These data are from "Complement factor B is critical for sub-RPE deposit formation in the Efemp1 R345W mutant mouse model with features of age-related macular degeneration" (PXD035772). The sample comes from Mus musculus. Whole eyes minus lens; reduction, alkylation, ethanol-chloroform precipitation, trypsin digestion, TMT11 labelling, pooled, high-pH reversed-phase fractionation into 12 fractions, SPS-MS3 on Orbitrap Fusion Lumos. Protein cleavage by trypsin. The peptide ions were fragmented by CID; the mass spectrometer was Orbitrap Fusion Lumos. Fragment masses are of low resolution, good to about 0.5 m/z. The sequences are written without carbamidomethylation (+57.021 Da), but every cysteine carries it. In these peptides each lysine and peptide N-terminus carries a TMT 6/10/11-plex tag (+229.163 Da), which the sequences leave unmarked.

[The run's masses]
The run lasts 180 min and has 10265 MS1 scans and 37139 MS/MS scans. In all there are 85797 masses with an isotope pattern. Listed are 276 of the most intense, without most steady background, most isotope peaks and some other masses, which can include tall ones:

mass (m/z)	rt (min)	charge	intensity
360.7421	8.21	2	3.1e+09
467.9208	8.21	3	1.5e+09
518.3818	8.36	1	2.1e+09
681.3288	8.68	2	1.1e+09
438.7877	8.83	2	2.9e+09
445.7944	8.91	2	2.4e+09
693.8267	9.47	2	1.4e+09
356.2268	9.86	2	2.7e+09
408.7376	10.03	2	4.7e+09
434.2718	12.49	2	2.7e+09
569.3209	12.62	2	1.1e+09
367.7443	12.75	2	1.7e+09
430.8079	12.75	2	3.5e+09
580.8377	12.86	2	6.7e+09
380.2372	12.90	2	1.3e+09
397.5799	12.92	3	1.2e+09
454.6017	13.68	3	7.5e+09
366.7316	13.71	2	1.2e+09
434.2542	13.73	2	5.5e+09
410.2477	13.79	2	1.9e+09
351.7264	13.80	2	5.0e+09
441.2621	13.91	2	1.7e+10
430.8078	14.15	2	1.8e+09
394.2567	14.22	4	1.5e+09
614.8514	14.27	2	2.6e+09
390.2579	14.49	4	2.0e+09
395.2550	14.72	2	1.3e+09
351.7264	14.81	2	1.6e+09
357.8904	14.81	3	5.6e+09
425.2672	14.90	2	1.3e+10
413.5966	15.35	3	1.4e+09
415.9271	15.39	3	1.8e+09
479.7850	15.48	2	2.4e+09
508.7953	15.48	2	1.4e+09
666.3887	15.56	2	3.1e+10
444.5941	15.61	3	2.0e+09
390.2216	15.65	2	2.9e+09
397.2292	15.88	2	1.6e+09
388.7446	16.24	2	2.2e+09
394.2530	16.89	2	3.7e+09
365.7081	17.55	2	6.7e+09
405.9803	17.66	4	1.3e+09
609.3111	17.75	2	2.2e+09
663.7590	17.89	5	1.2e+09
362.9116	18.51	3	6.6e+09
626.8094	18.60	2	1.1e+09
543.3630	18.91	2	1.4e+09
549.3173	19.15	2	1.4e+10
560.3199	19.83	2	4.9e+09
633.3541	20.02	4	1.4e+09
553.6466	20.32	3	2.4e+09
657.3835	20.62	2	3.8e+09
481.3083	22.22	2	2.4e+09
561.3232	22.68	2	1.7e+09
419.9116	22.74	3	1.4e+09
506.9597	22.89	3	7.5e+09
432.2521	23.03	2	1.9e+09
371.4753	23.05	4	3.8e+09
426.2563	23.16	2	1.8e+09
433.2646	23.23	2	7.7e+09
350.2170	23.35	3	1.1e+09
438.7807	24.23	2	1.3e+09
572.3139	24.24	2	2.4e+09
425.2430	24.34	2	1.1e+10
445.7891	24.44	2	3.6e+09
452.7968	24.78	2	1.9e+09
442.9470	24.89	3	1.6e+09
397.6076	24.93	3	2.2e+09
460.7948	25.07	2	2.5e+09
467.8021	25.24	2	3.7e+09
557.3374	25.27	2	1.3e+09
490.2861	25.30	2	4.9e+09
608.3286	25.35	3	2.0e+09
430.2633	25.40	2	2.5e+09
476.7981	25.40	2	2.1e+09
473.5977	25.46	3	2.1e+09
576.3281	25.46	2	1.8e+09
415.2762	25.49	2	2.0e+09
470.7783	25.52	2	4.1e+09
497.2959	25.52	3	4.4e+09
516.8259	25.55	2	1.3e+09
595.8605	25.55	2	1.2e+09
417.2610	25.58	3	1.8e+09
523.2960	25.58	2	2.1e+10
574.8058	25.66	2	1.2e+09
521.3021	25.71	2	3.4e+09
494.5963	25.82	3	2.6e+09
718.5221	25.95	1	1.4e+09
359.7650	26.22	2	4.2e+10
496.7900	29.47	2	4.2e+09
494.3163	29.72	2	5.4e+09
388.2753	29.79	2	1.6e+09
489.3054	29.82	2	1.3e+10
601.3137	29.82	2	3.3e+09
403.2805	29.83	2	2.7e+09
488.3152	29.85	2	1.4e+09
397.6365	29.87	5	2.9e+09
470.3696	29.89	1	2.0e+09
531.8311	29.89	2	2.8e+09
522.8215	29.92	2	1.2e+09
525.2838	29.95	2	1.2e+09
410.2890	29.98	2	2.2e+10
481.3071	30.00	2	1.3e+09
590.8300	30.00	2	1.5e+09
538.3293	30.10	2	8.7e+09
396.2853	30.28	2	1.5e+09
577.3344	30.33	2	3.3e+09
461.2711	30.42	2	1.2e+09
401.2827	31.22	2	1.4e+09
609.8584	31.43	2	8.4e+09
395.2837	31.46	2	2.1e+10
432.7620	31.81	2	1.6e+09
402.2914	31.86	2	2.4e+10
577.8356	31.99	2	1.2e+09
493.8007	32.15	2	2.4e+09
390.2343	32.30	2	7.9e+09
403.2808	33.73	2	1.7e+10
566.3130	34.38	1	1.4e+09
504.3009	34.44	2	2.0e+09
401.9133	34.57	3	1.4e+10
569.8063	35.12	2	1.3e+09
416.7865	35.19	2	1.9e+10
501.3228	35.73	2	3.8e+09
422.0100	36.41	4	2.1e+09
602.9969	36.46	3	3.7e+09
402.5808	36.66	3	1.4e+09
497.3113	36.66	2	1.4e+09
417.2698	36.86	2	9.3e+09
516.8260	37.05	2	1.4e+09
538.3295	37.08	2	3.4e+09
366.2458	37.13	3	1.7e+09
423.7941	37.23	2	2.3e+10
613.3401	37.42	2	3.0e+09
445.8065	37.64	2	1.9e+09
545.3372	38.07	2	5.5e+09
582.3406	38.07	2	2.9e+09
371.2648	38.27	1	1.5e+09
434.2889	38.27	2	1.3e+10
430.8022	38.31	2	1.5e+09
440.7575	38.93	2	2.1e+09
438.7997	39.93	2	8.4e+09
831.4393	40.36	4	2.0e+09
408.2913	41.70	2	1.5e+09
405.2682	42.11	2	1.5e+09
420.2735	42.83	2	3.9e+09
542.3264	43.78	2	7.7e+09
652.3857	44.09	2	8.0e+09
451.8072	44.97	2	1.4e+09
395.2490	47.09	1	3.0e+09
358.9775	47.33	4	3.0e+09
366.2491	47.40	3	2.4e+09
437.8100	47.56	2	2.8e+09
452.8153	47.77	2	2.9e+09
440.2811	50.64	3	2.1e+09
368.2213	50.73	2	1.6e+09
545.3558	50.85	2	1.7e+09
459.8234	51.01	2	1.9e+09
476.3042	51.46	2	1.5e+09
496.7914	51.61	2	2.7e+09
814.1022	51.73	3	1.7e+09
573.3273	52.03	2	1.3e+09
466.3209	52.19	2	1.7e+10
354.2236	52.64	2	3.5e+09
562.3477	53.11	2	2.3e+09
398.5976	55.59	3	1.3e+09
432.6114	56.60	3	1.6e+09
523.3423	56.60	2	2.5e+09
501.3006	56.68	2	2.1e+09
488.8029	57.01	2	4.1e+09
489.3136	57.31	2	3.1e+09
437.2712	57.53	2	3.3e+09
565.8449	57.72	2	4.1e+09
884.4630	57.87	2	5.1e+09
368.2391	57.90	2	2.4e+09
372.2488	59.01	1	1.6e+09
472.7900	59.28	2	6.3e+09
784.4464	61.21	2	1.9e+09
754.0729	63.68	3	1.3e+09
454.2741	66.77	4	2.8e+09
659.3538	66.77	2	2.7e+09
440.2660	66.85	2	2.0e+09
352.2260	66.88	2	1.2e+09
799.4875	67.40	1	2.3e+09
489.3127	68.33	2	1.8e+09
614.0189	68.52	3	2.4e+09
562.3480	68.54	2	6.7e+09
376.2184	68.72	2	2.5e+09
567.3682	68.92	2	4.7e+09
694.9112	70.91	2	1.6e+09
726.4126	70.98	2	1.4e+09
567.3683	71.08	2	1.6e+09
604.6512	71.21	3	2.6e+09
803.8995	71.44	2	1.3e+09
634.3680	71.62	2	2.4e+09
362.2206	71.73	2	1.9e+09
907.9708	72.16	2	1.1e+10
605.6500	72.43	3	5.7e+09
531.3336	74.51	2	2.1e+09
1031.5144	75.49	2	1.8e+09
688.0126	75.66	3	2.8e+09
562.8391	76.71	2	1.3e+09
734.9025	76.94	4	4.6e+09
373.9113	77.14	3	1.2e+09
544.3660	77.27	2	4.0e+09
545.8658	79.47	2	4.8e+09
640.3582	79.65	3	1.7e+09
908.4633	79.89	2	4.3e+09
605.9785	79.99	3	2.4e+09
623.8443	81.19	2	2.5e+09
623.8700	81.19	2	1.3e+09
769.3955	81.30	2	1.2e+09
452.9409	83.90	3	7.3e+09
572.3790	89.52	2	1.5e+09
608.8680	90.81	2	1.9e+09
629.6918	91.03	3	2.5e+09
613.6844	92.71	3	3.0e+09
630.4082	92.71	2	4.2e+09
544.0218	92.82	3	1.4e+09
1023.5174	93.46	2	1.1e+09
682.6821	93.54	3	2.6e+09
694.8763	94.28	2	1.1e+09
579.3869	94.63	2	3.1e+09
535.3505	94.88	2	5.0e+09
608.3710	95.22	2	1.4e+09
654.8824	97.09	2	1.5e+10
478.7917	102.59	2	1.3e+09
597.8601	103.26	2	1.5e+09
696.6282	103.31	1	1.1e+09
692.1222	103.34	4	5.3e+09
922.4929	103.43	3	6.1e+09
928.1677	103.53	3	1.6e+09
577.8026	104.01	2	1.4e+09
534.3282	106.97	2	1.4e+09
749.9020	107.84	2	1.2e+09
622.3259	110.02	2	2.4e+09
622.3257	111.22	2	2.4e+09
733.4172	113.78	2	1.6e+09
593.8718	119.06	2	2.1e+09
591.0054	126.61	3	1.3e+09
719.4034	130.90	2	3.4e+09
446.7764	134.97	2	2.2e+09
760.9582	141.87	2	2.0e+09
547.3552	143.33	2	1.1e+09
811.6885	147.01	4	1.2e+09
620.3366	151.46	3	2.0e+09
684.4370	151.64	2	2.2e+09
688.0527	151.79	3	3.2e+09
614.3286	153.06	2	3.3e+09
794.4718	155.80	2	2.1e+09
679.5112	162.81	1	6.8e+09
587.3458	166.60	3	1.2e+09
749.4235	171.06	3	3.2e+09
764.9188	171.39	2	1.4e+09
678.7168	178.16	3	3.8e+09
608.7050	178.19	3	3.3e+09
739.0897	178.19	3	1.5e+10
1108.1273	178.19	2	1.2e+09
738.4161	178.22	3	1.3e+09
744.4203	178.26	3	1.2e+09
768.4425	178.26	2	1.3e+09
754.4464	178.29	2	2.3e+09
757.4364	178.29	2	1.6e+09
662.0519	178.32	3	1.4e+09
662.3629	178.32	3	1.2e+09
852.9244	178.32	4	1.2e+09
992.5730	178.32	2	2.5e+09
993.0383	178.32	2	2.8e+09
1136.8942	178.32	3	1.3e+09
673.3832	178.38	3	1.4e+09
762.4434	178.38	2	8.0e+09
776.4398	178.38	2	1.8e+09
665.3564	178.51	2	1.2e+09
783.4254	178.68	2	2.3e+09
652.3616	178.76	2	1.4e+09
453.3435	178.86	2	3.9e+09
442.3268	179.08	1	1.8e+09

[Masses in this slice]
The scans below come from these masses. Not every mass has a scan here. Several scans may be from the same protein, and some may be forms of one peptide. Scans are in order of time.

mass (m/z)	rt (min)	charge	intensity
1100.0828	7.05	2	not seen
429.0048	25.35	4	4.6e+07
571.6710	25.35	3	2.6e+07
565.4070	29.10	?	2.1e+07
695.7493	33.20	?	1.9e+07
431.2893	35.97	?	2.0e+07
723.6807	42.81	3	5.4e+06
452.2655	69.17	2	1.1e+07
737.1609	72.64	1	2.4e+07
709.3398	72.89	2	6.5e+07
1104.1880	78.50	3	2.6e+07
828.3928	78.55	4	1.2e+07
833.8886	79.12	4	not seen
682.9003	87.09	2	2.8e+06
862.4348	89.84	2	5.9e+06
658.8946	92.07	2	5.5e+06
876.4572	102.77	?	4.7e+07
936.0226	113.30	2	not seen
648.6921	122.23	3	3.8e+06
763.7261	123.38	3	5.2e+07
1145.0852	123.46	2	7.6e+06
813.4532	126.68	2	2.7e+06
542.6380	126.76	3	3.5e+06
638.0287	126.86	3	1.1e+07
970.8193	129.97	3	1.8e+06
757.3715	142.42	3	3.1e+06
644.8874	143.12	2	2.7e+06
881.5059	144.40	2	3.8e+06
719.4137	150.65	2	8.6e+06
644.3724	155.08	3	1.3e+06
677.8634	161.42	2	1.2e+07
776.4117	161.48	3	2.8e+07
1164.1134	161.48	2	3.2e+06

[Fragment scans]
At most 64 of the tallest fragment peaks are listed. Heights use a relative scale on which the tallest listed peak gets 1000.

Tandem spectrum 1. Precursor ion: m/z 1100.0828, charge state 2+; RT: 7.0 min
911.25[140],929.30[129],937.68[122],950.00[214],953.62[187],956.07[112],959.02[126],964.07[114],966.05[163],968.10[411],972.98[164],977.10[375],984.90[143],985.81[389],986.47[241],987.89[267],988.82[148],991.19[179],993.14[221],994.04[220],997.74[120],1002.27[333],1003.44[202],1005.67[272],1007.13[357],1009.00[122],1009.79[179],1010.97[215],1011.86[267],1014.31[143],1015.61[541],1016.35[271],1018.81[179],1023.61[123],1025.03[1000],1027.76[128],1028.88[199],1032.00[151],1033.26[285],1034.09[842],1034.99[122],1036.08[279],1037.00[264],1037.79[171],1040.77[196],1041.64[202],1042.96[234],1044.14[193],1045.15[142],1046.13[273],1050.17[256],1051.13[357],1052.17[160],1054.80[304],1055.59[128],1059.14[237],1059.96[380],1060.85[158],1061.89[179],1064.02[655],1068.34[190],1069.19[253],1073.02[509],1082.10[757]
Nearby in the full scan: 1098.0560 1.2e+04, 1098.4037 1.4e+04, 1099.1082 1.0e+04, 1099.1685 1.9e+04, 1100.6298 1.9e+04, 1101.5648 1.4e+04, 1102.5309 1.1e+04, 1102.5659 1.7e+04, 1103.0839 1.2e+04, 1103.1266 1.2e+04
Fragment ions: none
Sequence: unknown

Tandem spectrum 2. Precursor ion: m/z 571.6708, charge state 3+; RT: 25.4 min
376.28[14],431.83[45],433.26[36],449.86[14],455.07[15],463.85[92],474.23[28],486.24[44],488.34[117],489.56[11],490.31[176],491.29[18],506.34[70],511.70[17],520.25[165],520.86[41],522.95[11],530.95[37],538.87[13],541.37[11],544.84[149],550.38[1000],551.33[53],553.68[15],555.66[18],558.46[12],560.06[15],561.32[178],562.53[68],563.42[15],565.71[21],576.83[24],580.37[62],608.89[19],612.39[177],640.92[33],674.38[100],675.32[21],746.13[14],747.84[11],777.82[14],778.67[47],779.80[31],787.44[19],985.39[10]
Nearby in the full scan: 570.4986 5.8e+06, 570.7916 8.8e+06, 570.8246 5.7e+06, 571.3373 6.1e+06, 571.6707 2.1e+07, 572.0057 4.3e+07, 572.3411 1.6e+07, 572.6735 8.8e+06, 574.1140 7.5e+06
Fragment ions: y2 +GK 433.26; y3 +G 490.31; y4 +A 561.32; y5 +I 674.38; b7^2 463.85; b8^2 +I 520.25; b9^2 +I 576.83; b10^2 +A 612.39; b11^2 +G 640.92; precursor-H2O^3 565.71; y3 isotope 491.29; y5 isotope 675.32
Sequence: RM[+15.9949]GHAGAIIAGGK (99%)
Source protein: Succinate--CoA ligase [ADP/GDP-forming] subunit alpha, mitochondrial (Suclg1, Q9WUM5)

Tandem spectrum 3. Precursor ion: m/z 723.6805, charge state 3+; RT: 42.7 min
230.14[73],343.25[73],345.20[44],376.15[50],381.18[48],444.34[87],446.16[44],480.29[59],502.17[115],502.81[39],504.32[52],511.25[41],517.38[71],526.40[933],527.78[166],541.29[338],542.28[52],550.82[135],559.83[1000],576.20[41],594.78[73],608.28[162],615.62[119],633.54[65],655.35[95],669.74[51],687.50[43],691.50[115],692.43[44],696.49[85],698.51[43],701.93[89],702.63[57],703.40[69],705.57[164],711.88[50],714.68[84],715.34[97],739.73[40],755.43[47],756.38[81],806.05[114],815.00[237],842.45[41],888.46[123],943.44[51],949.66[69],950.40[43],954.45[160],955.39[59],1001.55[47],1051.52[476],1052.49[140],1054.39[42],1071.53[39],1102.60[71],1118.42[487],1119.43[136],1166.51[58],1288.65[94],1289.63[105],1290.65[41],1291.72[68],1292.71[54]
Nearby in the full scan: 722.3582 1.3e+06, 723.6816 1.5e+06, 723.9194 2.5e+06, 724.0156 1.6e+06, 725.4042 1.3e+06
Fragment ions: y4 444.34; y5 +P 541.29; y6 +N 655.35; y7 +T 756.38; y9 +PT 954.45; y10 +P 1051.52; y10^2 526.40; y11 +D 1166.51; b1 +L 343.25; b2 +H 480.29; b5 +CM[+15.9949]T 888.46; b6^2 +D 502.17; b7 +D 1118.42; b7^2 559.83; b8^2 +P 608.28; b12^2 815.00; y10-H2O^2 517.38; b12-H2O^2 806.05; y5 isotope 542.28; y9 isotope 955.39; y10 isotope 1052.49; b7 isotope 1119.43
Sequence: LHCM[+15.9949]TDDPPTTNPPTAR (98%)
Source protein: NADH dehydrogenase [ubiquinone] 1 alpha subcomplex subunit 12 (Ndufa12, Q7TMF3)

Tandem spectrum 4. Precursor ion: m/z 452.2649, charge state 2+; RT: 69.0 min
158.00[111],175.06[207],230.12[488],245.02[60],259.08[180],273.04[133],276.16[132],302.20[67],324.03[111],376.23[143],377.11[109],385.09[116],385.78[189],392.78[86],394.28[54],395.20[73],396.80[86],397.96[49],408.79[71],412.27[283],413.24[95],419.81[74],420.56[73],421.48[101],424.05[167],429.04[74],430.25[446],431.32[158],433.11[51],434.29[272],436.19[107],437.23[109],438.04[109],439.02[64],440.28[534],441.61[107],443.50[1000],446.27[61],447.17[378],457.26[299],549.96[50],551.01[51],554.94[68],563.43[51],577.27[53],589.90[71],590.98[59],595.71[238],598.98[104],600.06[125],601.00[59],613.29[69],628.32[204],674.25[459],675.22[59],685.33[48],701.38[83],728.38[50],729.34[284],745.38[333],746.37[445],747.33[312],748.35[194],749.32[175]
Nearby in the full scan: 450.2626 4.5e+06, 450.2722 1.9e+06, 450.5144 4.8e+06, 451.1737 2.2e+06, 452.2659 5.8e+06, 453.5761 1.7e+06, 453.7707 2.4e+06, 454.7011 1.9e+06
Fragment ions: none
Sequence: not identified

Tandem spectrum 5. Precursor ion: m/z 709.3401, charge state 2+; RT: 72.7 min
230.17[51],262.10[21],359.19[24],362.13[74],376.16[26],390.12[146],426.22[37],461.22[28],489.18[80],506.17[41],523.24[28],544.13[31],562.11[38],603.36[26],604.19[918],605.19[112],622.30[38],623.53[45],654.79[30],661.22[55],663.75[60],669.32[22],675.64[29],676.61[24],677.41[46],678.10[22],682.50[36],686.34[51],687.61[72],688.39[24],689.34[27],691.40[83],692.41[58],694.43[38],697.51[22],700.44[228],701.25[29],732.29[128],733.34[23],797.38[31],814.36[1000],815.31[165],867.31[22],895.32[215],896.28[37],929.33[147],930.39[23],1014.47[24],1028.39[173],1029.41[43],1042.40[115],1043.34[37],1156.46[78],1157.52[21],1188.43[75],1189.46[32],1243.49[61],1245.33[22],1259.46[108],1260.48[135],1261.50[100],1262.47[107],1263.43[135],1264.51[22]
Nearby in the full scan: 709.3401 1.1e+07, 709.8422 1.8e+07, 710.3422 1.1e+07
Fragment ions: y2 +SR 262.10; y3 +N 376.16; y4 +F 523.24; y5 +Y 686.34; y7 +GA 814.36; y8 +D 929.33; y9 +V 1028.39; b1 +C 390.12; b2 +V 489.18; b3 +D 604.19; b4 +G 661.22; b5 +A 732.29; b6 +Y 895.32; b7 +F 1042.40; b8 +N 1156.46; b9 +S 1243.49; y3-NH3 359.19; y4-NH3 506.17; y5-NH3 669.32; y7-NH3 797.38; a1 362.13; a2 461.22; a6 867.31; precursor-H2O^2 700.44; b3 isotope 605.19; b5 isotope 733.34; y7 isotope 815.31; b6 isotope 896.28; y8 isotope 930.39; y9 isotope 1029.41; b7 isotope 1043.34; b8 isotope 1157.52
Sequence: CVDGAYFNSR (99%)
Source protein: Sushi-repeat-containing protein SRPX (Srpx, Q9R0M3)

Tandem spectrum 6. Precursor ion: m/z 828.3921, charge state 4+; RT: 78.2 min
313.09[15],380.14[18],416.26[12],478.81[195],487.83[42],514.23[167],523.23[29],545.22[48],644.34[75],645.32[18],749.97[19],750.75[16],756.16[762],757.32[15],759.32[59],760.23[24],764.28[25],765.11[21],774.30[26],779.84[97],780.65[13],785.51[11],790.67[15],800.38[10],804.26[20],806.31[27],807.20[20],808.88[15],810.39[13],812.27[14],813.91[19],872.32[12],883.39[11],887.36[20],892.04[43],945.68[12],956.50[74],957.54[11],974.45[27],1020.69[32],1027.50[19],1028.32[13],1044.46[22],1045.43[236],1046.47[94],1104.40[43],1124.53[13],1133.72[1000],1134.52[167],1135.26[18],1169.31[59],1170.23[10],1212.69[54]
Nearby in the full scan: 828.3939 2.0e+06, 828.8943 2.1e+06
Fragment ions: y7 804.26; y16^2 892.04; y18^2 +QE 1020.69; y20^2 +PE 1133.72; y20^3 756.16; y21^2 +A 1169.31; y22^2 +S 1212.69; b3 +GEE 545.22; b4 +V 644.34; b5 +D 759.32; b6 +Q 887.36; b7 +S 974.45; b8 +A 1045.43; y9-H2O 1044.46; b7-H2O^2 478.81; y14^2 or y21^3 779.84; b4 isotope 645.32; b5 isotope 760.23; b8 isotope 1046.47
Sequence: GEEVDQSAPEQEQPATVSHEEEQASTIR (90%)
Source protein: Band 4.1-like protein 3 (Epb41l3, Q9WV92)

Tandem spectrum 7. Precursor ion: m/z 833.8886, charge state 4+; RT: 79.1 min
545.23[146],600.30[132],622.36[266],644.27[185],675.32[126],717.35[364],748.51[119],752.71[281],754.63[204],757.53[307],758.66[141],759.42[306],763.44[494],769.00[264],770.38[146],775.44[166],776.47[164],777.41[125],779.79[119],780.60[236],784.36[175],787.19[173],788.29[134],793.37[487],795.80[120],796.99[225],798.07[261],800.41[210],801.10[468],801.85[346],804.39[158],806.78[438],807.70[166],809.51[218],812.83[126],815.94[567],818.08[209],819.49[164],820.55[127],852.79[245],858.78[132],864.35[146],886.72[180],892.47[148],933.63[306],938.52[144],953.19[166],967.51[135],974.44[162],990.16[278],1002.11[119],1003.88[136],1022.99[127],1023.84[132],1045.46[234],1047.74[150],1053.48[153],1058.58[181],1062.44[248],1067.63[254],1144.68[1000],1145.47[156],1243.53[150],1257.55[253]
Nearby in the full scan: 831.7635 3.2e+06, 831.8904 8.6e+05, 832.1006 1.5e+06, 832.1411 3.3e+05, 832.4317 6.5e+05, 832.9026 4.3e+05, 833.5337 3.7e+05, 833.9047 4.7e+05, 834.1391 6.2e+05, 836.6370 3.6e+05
Fragment ions: y6 675.32; y7 +E 804.39; y8 +E 933.63; y9 +E 1062.44; y17^2 967.51; y20^2 +PEQ 1144.68; y20^3 763.44; b3 +GEE 545.23; b4 +V 644.27; b5 +D 759.42; b8 +QSA 1045.46; b18^2 1067.63; b7 or b16^2 974.44
Sequence: GEEVDQSAPEQEQPATVSHEEEQASTIR, carrying a sodium ion in place of a proton (+21.982 Da) at an undetermined site (40%)
Source protein: Band 4.1-like protein 3 (Epb41l3, Q9WV92), if the peptide is right

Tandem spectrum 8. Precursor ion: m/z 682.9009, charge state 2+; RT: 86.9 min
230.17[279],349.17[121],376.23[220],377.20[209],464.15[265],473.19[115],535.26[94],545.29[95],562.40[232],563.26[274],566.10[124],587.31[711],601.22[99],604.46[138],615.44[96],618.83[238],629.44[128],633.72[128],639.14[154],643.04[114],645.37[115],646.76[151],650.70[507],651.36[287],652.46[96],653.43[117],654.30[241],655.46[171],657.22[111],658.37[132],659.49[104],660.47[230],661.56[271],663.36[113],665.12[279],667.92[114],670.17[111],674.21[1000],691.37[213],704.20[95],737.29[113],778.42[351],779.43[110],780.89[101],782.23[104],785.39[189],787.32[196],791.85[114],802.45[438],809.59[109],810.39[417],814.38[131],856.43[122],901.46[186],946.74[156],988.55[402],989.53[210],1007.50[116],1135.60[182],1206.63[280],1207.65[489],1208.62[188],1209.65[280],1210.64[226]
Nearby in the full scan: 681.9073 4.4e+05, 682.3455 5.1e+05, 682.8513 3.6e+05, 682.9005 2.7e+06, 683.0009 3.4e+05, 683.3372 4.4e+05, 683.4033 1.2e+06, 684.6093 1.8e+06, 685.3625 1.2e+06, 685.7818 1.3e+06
Fragment ions: y1 +K 376.23; y3 +PN 587.31; y5 +QS 802.45; y6 +V 901.46; y7 +S 988.55; b1 +F 377.20; b2 +S 464.15; b3 +V 563.26; b4 +Q 691.37; b5 +S 778.42; y5-NH3 785.39; b3-H2O 545.29; a1 349.17; a3 535.26; a4 663.36; b5 isotope 779.43
Sequence: FSVQSPNK (99%)
Source protein: WD repeat domain 17 (Wdr17, E9Q271)

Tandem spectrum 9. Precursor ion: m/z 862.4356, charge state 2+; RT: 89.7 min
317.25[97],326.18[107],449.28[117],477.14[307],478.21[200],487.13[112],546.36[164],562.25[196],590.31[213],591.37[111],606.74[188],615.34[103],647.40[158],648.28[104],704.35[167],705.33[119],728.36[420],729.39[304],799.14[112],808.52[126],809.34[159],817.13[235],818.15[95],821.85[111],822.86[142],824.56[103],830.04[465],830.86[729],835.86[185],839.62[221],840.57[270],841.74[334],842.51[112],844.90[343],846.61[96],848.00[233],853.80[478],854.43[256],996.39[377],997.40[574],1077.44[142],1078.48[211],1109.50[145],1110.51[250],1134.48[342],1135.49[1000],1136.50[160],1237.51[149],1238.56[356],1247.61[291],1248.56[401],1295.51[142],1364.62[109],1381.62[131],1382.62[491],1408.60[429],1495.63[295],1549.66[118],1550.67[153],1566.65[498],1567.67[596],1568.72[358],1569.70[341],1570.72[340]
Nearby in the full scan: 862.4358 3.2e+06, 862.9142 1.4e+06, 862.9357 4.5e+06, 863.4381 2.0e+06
Fragment ions: y5 487.13; y6 +Q 615.34; y7 +L 728.36; y10 +GYE 1077.44; y11 +G 1134.48; y12 +I 1247.61; b1 +S 317.25; b2 +C 477.14; b3 +I 590.31; b4 +G 647.40; b7 +GYE 996.39; b8 +L 1109.50; b9 +Q 1237.51; b11 +GS 1381.62; b13 +PA 1549.66; y3-NH3 326.18; b11-NH3 1364.62; a2 449.28; a3 562.25; b5 or y13^2 704.35; precursor-H2O^2 853.80; b3 isotope 591.37
Sequence: SCIGGYELQGSPAR (99%)
Source protein: Sushi-repeat-containing protein SRPX (Srpx, Q9R0M3)

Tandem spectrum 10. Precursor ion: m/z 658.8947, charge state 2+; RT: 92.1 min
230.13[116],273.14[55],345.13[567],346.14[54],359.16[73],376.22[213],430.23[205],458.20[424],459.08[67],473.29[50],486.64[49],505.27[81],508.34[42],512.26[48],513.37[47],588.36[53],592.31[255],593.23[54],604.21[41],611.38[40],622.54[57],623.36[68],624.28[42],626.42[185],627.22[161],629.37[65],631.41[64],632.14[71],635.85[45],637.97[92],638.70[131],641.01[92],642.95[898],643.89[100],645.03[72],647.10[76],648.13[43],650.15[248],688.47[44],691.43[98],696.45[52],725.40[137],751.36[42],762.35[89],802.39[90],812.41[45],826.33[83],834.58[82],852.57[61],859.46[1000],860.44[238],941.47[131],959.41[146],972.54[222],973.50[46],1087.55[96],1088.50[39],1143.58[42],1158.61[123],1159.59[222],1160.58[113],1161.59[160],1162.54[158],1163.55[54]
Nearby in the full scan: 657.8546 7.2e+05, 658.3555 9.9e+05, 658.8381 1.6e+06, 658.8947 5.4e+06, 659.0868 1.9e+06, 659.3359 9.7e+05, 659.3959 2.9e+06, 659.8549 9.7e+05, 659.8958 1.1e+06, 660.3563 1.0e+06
Fragment ions: y1 +K 376.22; y2 +E 505.27; y3 +S 592.31; y4 +V 691.43; y5 +A 762.35; y6 +P 859.46; y7 +L 972.54; b1 +D 345.13; b2 +L 458.20; b4 +PA 626.42; b5 +V 725.40; b6 +S 812.41; b7 +E 941.47; y1-NH3 359.16; a2 430.23; precursor-H2O^2 650.15; b2 isotope 459.08; y3 isotope 593.23; y6 isotope 860.44; y7 isotope 973.50
Sequence: DLPAVSEK (99%)
Source protein: Pyruvate kinase PKM (Pkm, P52480)

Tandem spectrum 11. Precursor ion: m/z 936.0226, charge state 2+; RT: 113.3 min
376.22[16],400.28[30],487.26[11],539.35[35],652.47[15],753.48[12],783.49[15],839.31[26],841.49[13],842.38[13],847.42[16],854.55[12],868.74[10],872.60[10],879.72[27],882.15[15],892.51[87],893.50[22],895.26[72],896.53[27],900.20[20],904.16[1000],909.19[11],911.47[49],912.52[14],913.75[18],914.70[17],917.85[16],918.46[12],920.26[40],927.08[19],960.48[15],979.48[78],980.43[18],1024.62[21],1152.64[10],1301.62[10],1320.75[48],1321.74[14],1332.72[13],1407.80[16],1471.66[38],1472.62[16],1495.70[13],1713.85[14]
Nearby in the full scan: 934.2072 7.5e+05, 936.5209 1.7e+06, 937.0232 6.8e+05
Fragment ions: y2 +YK 539.35; y3 +I 652.47; y4 +T 753.48; y5 +T 854.55; y6 +G 911.47; y7 +L 1024.62; y10 +PAQ 1320.75; b6 847.42; b7 +L 960.48; b11 1332.72; y6 isotope 912.52; y10 isotope 1321.74
Sequence: SM[+15.9949]SPAQLGTTIYK (90%)
Source protein: Succinate--CoA ligase [ADP/GDP-forming] subunit alpha, mitochondrial (Suclg1, Q9WUM5)

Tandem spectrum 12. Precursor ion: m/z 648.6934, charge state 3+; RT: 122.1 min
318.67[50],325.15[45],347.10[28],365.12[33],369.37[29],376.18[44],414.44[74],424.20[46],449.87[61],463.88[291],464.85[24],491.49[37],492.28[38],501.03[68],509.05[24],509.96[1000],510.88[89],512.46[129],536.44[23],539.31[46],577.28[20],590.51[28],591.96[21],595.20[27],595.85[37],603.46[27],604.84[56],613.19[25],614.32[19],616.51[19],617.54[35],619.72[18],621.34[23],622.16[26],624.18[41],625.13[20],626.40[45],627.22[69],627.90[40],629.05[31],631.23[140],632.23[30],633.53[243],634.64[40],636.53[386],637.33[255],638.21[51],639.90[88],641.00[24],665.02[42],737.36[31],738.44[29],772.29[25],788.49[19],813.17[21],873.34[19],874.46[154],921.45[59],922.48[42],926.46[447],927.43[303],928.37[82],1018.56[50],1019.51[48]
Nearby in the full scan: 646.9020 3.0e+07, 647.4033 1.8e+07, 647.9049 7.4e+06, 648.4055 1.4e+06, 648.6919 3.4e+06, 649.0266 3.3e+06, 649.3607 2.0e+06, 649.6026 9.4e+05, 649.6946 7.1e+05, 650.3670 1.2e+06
Fragment ions: y1 +K 376.18; y2 +Y 539.31; y3 +P 636.53; y4 +T 737.36; y6 +PS 921.45; y7 +P 1018.56; y7^2 509.96; b5 926.46; b5^2 463.88; b6^2 +P 512.46; y6 isotope 922.48; b5 isotope 927.43
Sequence: IHEW[+31.9898]VPPSTPYK (80%)
Source protein: NADH dehydrogenase [ubiquinone] 1 alpha subcomplex subunit 12 (Ndufa12, Q7TMF3), if the peptide is right

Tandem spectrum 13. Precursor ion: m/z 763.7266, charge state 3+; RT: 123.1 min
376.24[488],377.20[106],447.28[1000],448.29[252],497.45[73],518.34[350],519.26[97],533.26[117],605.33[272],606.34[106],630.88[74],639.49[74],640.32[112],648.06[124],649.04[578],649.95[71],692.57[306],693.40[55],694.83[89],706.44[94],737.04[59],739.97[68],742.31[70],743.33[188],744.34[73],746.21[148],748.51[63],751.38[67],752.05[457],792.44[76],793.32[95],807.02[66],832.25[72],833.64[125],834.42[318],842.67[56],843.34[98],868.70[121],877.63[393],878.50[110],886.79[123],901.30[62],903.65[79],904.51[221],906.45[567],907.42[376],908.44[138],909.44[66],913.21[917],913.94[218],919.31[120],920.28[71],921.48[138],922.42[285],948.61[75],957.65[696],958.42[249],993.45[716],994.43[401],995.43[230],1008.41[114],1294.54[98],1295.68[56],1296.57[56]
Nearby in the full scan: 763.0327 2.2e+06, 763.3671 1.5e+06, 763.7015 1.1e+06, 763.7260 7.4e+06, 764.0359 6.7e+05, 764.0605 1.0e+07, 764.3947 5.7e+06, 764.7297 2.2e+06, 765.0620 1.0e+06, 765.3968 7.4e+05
Fragment ions: y1 +K 376.24; y2 +A 447.28; y3 +A 518.34; y4 +S 605.33; y5 +T 706.44; y6 +S 793.32; y7 +D 908.44; y8 +S 995.43; y11^2 +PGF 649.04; y12^2 +S 692.57; b3 +ESS 533.26; b5 +PL 743.33; b6 +Y 906.45; b7 +S 993.45; b10 +PGF 1294.54; b10^2 648.06; b13^2 +SDS 792.44; b14^2 +T 843.34; b15^2 +S 886.79; b17^2 +AA 957.65; b12-H2O^2 739.97; b15-H2O^2 877.63; b17-H2O^2 948.61; y11-NH3^2 or y11-H2O^2 640.32; y16^2 or b16^2 922.42; y1 isotope 377.20; y2 isotope 448.29; y3 isotope 519.26; y4 isotope 606.34; b5 isotope 744.34; b6 isotope 907.42; y7 isotope 909.44; b7 isotope 994.43; b10 isotope 1295.68
Sequence: ESSPLYSPGFSDSTSAAK (99%)
Source protein: Microtubule-associated protein 1B (Map1b, P14873)

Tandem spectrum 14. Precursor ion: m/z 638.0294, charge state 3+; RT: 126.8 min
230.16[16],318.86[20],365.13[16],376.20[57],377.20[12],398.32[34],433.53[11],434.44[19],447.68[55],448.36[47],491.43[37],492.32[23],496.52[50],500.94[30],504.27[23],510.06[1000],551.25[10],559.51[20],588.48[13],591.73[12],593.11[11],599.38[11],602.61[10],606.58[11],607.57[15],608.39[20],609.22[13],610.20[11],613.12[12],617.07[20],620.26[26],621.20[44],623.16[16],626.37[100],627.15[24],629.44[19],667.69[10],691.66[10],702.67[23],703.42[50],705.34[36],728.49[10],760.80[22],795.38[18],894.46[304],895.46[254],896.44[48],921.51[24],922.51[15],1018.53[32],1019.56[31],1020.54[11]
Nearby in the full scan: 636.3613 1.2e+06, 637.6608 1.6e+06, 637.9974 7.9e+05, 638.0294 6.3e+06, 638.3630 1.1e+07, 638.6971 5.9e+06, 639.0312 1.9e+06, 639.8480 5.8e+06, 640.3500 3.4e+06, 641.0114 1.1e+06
Fragment ions: y1 +K 376.20; y6 921.51; y7 +P 1018.53; y7^2 510.06; b4^2 398.32; b5 +V 894.46; b5^2 447.68; b6^2 +P 496.52; y7-H2O^2 500.94; y1 isotope 377.20; y6 isotope 922.51
Sequence: IHEWVPPSTPYK (98%)
Source protein: NADH dehydrogenase [ubiquinone] 1 alpha subcomplex subunit 12 (Ndufa12, Q7TMF3)

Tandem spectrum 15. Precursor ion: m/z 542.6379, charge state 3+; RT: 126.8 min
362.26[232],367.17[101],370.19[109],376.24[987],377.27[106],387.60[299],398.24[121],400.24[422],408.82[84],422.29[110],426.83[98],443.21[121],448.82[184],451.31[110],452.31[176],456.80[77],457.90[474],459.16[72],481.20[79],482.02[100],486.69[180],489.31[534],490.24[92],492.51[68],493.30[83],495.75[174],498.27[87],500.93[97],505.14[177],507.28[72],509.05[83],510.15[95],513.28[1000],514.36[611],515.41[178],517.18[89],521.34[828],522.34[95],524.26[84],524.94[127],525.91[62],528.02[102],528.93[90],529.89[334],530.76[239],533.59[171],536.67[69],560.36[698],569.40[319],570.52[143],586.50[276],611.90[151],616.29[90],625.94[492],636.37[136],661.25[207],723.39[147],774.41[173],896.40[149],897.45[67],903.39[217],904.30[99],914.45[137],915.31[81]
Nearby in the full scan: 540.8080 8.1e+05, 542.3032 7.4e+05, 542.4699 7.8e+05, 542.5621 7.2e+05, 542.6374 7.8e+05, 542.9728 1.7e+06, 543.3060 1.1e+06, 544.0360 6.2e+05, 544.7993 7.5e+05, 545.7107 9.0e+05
Fragment ions: y1 +K 376.24; y2 +I 489.31; y3 +M[+15.9949] 636.37; y4 +S 723.39; y5^2 +E 426.83; b4 661.25; b5 +L 774.41; b5^2 387.60; b6 +E 903.39; b6^2 452.31; b7^2 +S 495.75; b8^2 +M[+15.9949] 569.40; b9^2 +I 625.94; b3-NH3 513.28; b8-H2O^2 560.36; precursor-H2O^3 536.67; y1 isotope 377.27; y2 isotope 490.24; b6 isotope 904.30
Sequence: ATQMLESM[+15.9949]IK (99%)
Source protein: Pyruvate kinase PKM (Pkm, P52480)

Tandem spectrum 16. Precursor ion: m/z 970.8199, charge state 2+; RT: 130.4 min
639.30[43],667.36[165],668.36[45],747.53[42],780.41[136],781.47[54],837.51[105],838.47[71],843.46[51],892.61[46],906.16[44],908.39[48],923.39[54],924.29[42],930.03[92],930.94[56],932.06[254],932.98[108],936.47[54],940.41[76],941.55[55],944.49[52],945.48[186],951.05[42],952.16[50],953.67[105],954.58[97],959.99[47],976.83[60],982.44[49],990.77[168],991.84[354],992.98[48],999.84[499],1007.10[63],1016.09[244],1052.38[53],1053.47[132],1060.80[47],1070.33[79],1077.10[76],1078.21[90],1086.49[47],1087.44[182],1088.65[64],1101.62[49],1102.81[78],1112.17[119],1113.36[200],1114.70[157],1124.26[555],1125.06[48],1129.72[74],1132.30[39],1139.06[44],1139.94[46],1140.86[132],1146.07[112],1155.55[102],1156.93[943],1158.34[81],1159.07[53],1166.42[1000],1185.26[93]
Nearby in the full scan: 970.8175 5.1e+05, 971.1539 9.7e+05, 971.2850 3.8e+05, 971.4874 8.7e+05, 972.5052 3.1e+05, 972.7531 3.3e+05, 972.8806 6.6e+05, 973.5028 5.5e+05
Fragment ions: none
Sequence: unidentified

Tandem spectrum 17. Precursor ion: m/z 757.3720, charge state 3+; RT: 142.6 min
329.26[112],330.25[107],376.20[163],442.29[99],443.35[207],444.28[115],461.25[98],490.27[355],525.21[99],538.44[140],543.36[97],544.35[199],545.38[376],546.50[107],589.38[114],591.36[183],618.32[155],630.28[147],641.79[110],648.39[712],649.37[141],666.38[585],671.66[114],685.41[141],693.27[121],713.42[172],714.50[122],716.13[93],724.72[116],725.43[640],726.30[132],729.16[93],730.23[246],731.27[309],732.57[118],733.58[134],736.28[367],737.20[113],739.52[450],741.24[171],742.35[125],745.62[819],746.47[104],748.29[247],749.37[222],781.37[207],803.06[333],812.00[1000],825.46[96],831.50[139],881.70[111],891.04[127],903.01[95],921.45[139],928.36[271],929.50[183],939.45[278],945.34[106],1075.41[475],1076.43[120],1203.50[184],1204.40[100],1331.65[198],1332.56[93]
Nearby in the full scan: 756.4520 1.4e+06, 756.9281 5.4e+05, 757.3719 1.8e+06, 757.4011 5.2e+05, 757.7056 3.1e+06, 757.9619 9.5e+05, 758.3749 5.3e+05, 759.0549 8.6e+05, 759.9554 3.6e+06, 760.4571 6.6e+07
Fragment ions: y1 +K 376.20; y2 +N 490.27; y3 +T 591.36; y4 +G 648.39; y5 +T 749.37; y6 +W[+3.9949] 939.45; y9^2 +M[+15.9949]QQ 671.66; y10^2 +F 745.62; b3 +EMQ 618.32; b4 +Y 781.37; b5 +F 928.36; b6 +M[+15.9949] 1075.41; b7 +Q 1203.50; b8 +Q 1331.65; b8^2 666.38; b10^2 +W[+3.9949]T 812.00; y6-H2O 921.45; y8-H2O^2 589.38; y10-H2O^2 736.28; b10-H2O^2 803.06; b11-H2O^2 831.50; y12^2 or b12^2 891.04; y4 isotope 649.37; b5 isotope 929.50; b6 isotope 1076.43; b7 isotope 1204.40; b8 isotope 1332.56
Sequence: EMQYFM[+15.9949]QQW[+3.9949]TGTNK (90%)
Source protein: Microtubule-associated protein 1B (Map1b, P14873)

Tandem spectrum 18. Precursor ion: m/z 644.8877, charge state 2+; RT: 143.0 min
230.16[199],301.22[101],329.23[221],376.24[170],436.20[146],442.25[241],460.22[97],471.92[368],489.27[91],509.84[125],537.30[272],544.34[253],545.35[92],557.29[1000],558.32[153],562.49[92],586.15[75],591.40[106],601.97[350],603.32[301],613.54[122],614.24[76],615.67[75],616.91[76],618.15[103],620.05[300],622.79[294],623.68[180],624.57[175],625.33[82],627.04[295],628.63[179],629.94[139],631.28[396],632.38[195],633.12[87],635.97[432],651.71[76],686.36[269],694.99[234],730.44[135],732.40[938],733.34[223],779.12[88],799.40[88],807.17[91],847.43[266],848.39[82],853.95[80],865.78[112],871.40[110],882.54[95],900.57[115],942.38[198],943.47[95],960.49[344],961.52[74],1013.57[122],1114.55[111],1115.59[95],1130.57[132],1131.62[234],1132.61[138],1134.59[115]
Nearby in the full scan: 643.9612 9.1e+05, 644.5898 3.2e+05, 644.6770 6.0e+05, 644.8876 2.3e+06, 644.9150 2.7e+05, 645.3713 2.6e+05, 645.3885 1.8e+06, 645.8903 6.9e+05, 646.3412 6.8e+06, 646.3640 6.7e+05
Fragment ions: y5 603.32; y6 +E 732.40; y7 +D 847.43; y8 +L 960.49; b1 +V 329.23; b2 +L 442.25; b3 +D 557.29; b4 +E 686.36; b5 +L 799.40; b6 +T 900.57; b7 +L 1013.57; b8 +T 1114.55; y8-H2O^2 471.92; b6-H2O 882.54; a1 301.22; precursor-H2O^2 635.97; b3 isotope 558.32; y6 isotope 733.34; y7 isotope 848.39; y8 isotope 961.52; b8 isotope 1115.59
Sequence: VLDELTLTR (99%)
Source protein: Keratin, type I cytoskeletal 12 (Krt12, Q64291) (or a close relative)

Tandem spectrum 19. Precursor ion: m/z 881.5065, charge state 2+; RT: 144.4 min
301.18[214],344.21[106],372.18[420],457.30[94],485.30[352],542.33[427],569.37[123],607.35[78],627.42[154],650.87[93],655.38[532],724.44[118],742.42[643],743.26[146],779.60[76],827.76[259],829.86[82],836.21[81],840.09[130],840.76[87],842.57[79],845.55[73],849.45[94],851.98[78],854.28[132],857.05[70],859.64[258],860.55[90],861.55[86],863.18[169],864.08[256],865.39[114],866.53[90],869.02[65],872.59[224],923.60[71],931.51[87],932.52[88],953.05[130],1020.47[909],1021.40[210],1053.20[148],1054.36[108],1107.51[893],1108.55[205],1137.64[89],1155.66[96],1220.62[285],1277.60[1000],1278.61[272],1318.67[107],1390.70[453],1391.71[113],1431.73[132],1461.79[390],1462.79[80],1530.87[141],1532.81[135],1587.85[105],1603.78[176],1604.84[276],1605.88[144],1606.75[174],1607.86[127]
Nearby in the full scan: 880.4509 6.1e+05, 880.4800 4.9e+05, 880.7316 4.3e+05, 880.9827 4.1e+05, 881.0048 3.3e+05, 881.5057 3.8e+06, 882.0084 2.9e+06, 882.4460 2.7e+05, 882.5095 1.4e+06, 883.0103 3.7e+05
Fragment ions: y5 607.35; y8 +SQT 923.60; y9 +P 1020.47; y10 +S 1107.51; y11 +L 1220.62; y12 +G 1277.60; y13 +L 1390.70; y14 +A 1461.79; b1 +A 301.18; b2 +A 372.18; b3 +L 485.30; b4 +G 542.33; b5 +L 655.38; b6 +S 742.42; b10 1155.66; b11 +Y 1318.67; b12 +I 1431.73; b13 +V 1530.87; b14 +G 1587.85; b6-H2O 724.44; b10-H2O 1137.64; a2 344.21; a3 457.30; a5 627.42; precursor-H2O^2 872.59; b6 isotope 743.26; y9 isotope 1021.40; y10 isotope 1108.55; y12 isotope 1278.61; y13 isotope 1391.71; y14 isotope 1462.79
Sequence: AALGLSPSQTYIVGR (99%)
Source protein: Membrane-associated phosphatidylinositol transfer protein 1 (Pitpnm1, O35954)

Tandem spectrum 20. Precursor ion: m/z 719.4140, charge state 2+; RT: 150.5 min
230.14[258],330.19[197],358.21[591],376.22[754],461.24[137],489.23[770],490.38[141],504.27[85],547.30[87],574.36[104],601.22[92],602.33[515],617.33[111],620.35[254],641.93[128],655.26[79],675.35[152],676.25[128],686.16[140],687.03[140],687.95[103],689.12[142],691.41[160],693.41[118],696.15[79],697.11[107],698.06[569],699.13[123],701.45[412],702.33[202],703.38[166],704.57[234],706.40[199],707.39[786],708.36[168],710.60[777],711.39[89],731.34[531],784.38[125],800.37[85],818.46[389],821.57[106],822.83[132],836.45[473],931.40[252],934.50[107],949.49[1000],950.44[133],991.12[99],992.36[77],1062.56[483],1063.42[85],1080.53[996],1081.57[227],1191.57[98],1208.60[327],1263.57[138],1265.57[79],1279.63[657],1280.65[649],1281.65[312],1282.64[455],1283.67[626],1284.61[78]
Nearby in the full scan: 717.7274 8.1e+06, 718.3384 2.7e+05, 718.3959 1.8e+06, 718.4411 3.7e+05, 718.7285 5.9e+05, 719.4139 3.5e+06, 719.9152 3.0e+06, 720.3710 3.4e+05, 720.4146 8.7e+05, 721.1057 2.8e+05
Fragment ions: y1 +K 376.22; y3 +MI 620.35; y4 +S 707.39; y5 +E 836.45; y6 +L 949.49; y7 +M 1080.53; b1 +Q 358.21; b3 +ML 602.33; b4 +E 731.34; b5 +S 818.46; b7 +MI 1062.56; b5-H2O 800.37; b6-H2O 931.40; a1 330.19; a2 461.24; a3 574.36; b2 or y2 489.23; precursor-H2O^2 710.60; y4 isotope 708.36; y6 isotope 950.44; b7 isotope 1063.42; y7 isotope 1081.57
Sequence: QMLESMIK (99%)
Source protein: Pyruvate kinase PKM (Pkm, P52480)

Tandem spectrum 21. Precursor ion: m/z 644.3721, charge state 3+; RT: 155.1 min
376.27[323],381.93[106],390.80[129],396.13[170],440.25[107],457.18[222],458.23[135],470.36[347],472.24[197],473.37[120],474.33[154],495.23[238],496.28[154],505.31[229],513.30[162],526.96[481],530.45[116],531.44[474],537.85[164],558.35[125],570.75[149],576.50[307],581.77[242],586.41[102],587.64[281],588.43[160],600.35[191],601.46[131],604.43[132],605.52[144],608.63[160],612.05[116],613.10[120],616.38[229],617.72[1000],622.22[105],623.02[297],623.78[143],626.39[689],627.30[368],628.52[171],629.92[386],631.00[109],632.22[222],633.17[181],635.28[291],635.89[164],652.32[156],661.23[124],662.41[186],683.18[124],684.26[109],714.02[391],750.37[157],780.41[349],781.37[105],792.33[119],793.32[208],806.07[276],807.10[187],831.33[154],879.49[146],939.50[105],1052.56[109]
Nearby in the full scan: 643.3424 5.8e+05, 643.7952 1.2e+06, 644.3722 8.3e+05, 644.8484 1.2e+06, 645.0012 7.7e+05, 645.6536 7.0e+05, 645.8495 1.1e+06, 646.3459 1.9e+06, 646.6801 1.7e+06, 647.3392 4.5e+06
Fragment ions: y1 +K 376.27; y2 +E 505.31; y3 +M[+15.9949] 652.32; y4 +Q 780.41; y5 +V 879.49; y8^2 +LGL 581.77; b3 +NTL 558.35; b7 939.50; b7^2 470.36; b8 +L 1052.56; b8^2 526.96; b9^2 +V 576.50; b11^2 +QM[+15.9949] 714.02; y4 isotope 781.37
Sequence: NTLPNLGLVQM[+15.9949]EK (99%)
Source protein: TBC1 domain family member 1 (Tbc1d1, Q60949)

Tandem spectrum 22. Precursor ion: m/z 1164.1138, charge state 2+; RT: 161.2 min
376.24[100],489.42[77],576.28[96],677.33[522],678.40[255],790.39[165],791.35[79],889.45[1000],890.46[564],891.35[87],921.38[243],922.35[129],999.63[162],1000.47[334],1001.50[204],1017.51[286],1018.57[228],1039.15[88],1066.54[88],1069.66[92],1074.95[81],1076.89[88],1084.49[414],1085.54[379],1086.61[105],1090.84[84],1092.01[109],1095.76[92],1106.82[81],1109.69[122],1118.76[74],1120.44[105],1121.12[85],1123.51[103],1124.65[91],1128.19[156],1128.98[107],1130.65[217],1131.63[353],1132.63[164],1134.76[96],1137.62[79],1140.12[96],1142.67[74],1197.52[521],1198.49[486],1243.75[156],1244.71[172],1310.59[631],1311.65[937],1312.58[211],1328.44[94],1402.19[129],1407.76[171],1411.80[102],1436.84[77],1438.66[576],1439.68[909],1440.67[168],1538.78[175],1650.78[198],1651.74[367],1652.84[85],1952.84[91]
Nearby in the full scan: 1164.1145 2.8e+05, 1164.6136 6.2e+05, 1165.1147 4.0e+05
Fragment ions: y1 +K 376.24; y2 +I 489.42; y3 +S 576.28; y4 +T 677.33; y6 +PD 889.45; y7 +Q 1017.51; y8 +I 1130.65; y9 +L 1243.75; b6 790.39; b7 +M 921.38; b8 +Y 1084.49; b9 +L 1197.52; b10 +I 1310.59; b11 +Q 1438.66; b13 +PD 1650.78; y7-NH3 1000.47; y4 isotope 678.40; b6 isotope 791.35; y6 isotope 890.46; b7 isotope 922.35; y7-NH3 isotope 1001.50; y7 isotope 1018.57; b9 isotope 1198.49
Sequence: GGETSEMYLIQPDTSIK (99%)
Source protein: Fibrinogen beta chain (Fgb, Q8K0E8)

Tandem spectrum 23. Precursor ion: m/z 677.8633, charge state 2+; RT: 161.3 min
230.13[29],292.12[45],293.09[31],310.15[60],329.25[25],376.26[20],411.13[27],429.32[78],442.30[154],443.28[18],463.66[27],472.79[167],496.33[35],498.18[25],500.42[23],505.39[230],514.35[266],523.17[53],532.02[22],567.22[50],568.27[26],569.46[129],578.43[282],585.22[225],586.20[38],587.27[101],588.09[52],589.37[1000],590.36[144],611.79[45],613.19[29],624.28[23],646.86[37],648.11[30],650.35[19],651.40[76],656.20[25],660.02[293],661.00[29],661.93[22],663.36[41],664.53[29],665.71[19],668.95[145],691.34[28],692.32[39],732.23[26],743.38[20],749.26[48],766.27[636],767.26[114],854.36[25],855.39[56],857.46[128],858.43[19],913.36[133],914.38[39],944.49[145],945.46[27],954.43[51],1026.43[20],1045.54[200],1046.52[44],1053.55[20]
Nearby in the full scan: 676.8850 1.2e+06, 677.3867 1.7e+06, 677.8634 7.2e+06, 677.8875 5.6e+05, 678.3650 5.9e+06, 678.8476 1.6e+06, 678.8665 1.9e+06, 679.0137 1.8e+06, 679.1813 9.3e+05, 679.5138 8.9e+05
Fragment ions: y2 +QY 310.15; y3 +T 411.13; y4 +S 498.18; y7 +PGN 766.27; y8 +F 913.36; y9 +L 1026.43; b1 +V 329.25; b2 +L 442.30; b3 +F 589.37; b5 +PG 743.38; b6 +N 857.46; b7 +S 944.49; b8 +T 1045.54; y2-H2O 292.12; y7-NH3 749.26; precursor-H2O^2 668.95; b2 isotope 443.28; b3 isotope 590.36; y7 isotope 767.26; b6 isotope 858.43; y8 isotope 914.38; b7 isotope 945.46; b8 isotope 1046.52
Sequence: VLFPGNSTQY (99%)
Source protein: Microtubule-associated protein 1B (Map1b, P14873)

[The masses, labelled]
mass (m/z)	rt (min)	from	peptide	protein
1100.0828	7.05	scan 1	unassigned	-
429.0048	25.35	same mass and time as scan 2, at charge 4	RM[+15.9949]GHAGAIIAGGK	Suclg1
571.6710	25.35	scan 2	RM[+15.9949]GHAGAIIAGGK	Suclg1
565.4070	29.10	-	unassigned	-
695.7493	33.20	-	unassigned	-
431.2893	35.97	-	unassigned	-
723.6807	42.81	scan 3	LHCM[+15.9949]TDDPPTTNPPTAR	Ndufa12
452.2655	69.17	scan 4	unassigned	-
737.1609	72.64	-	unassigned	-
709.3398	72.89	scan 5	CVDGAYFNSR	Srpx
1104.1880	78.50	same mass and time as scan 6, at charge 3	GEEVDQSAPEQEQPATVSHEEEQASTIR	Epb41l3
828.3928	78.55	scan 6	GEEVDQSAPEQEQPATVSHEEEQASTIR	Epb41l3
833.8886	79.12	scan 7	GEEVDQSAPEQEQPATVSHEEEQASTIR with a sodium ion in place of a proton (+21.982 Da); the site is not settled (only a guess)	Epb41l3, if the peptide is right
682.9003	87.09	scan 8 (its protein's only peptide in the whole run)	FSVQSPNK	Wdr17 (rests on one peptide)
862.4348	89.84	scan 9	SCIGGYELQGSPAR	Srpx
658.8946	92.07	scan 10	DLPAVSEK	Pkm
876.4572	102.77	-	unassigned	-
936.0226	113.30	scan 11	SM[+15.9949]SPAQLGTTIYK	Suclg1
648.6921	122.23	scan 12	IHEW[+31.9898]VPPSTPYK (uncertain)	Ndufa12, if the peptide is right
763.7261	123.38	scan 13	ESSPLYSPGFSDSTSAAK	Map1b
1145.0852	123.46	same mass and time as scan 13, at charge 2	ESSPLYSPGFSDSTSAAK	Map1b
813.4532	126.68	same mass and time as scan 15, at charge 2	ATQMLESM[+15.9949]IK	Pkm
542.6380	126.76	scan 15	ATQMLESM[+15.9949]IK	Pkm
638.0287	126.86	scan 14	IHEWVPPSTPYK	Ndufa12
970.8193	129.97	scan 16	unassigned	-
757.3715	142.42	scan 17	EMQYFM[+15.9949]QQW[+3.9949]TGTNK	Map1b
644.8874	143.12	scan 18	VLDELTLTR	Krt12 (or a close relative)
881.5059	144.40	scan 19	AALGLSPSQTYIVGR	Pitpnm1
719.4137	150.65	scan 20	QMLESMIK	Pkm
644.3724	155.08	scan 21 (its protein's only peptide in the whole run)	NTLPNLGLVQM[+15.9949]EK	Tbc1d1 (rests on one peptide)
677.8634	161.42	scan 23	VLFPGNSTQY	Map1b
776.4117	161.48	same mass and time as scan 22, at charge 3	GGETSEMYLIQPDTSIK	Fgb
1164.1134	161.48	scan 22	GGETSEMYLIQPDTSIK	Fgb

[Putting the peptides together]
- Scans 2 and 11: 2 peptides of Succinate--CoA ligase [ADP/GDP-forming] subunit alpha, mitochondrial (Suclg1, Q9WUM5). These scans cover residues 296-308 and 326-338 of its 346 residues.
- Scans 3 and 14: 2 peptides of NADH dehydrogenase [ubiquinone] 1 alpha subcomplex subunit 12 (Ndufa12, Q7TMF3). These scans cover residues 90-106 and 134-145 of its 145 residues. Scan 12 may belong here too.
- Scans 5 and 9: 2 peptides of Sushi-repeat-containing protein SRPX (Srpx, Q9R0M3). These scans cover residues 133-142 and 289-302 of its 464 residues.
- Scans 10, 15 and 20: 3 peptides of Pyruvate kinase PKM (Pkm, P52480). These scans cover residues 217-224 and 327-336 of its 531 residues.
- Scans 13, 17 and 23: 3 peptides of Microtubule-associated protein 1B (Map1b, P14873). These scans cover residues 433-446, 487-496 and 1787-1804 of its 2464 residues.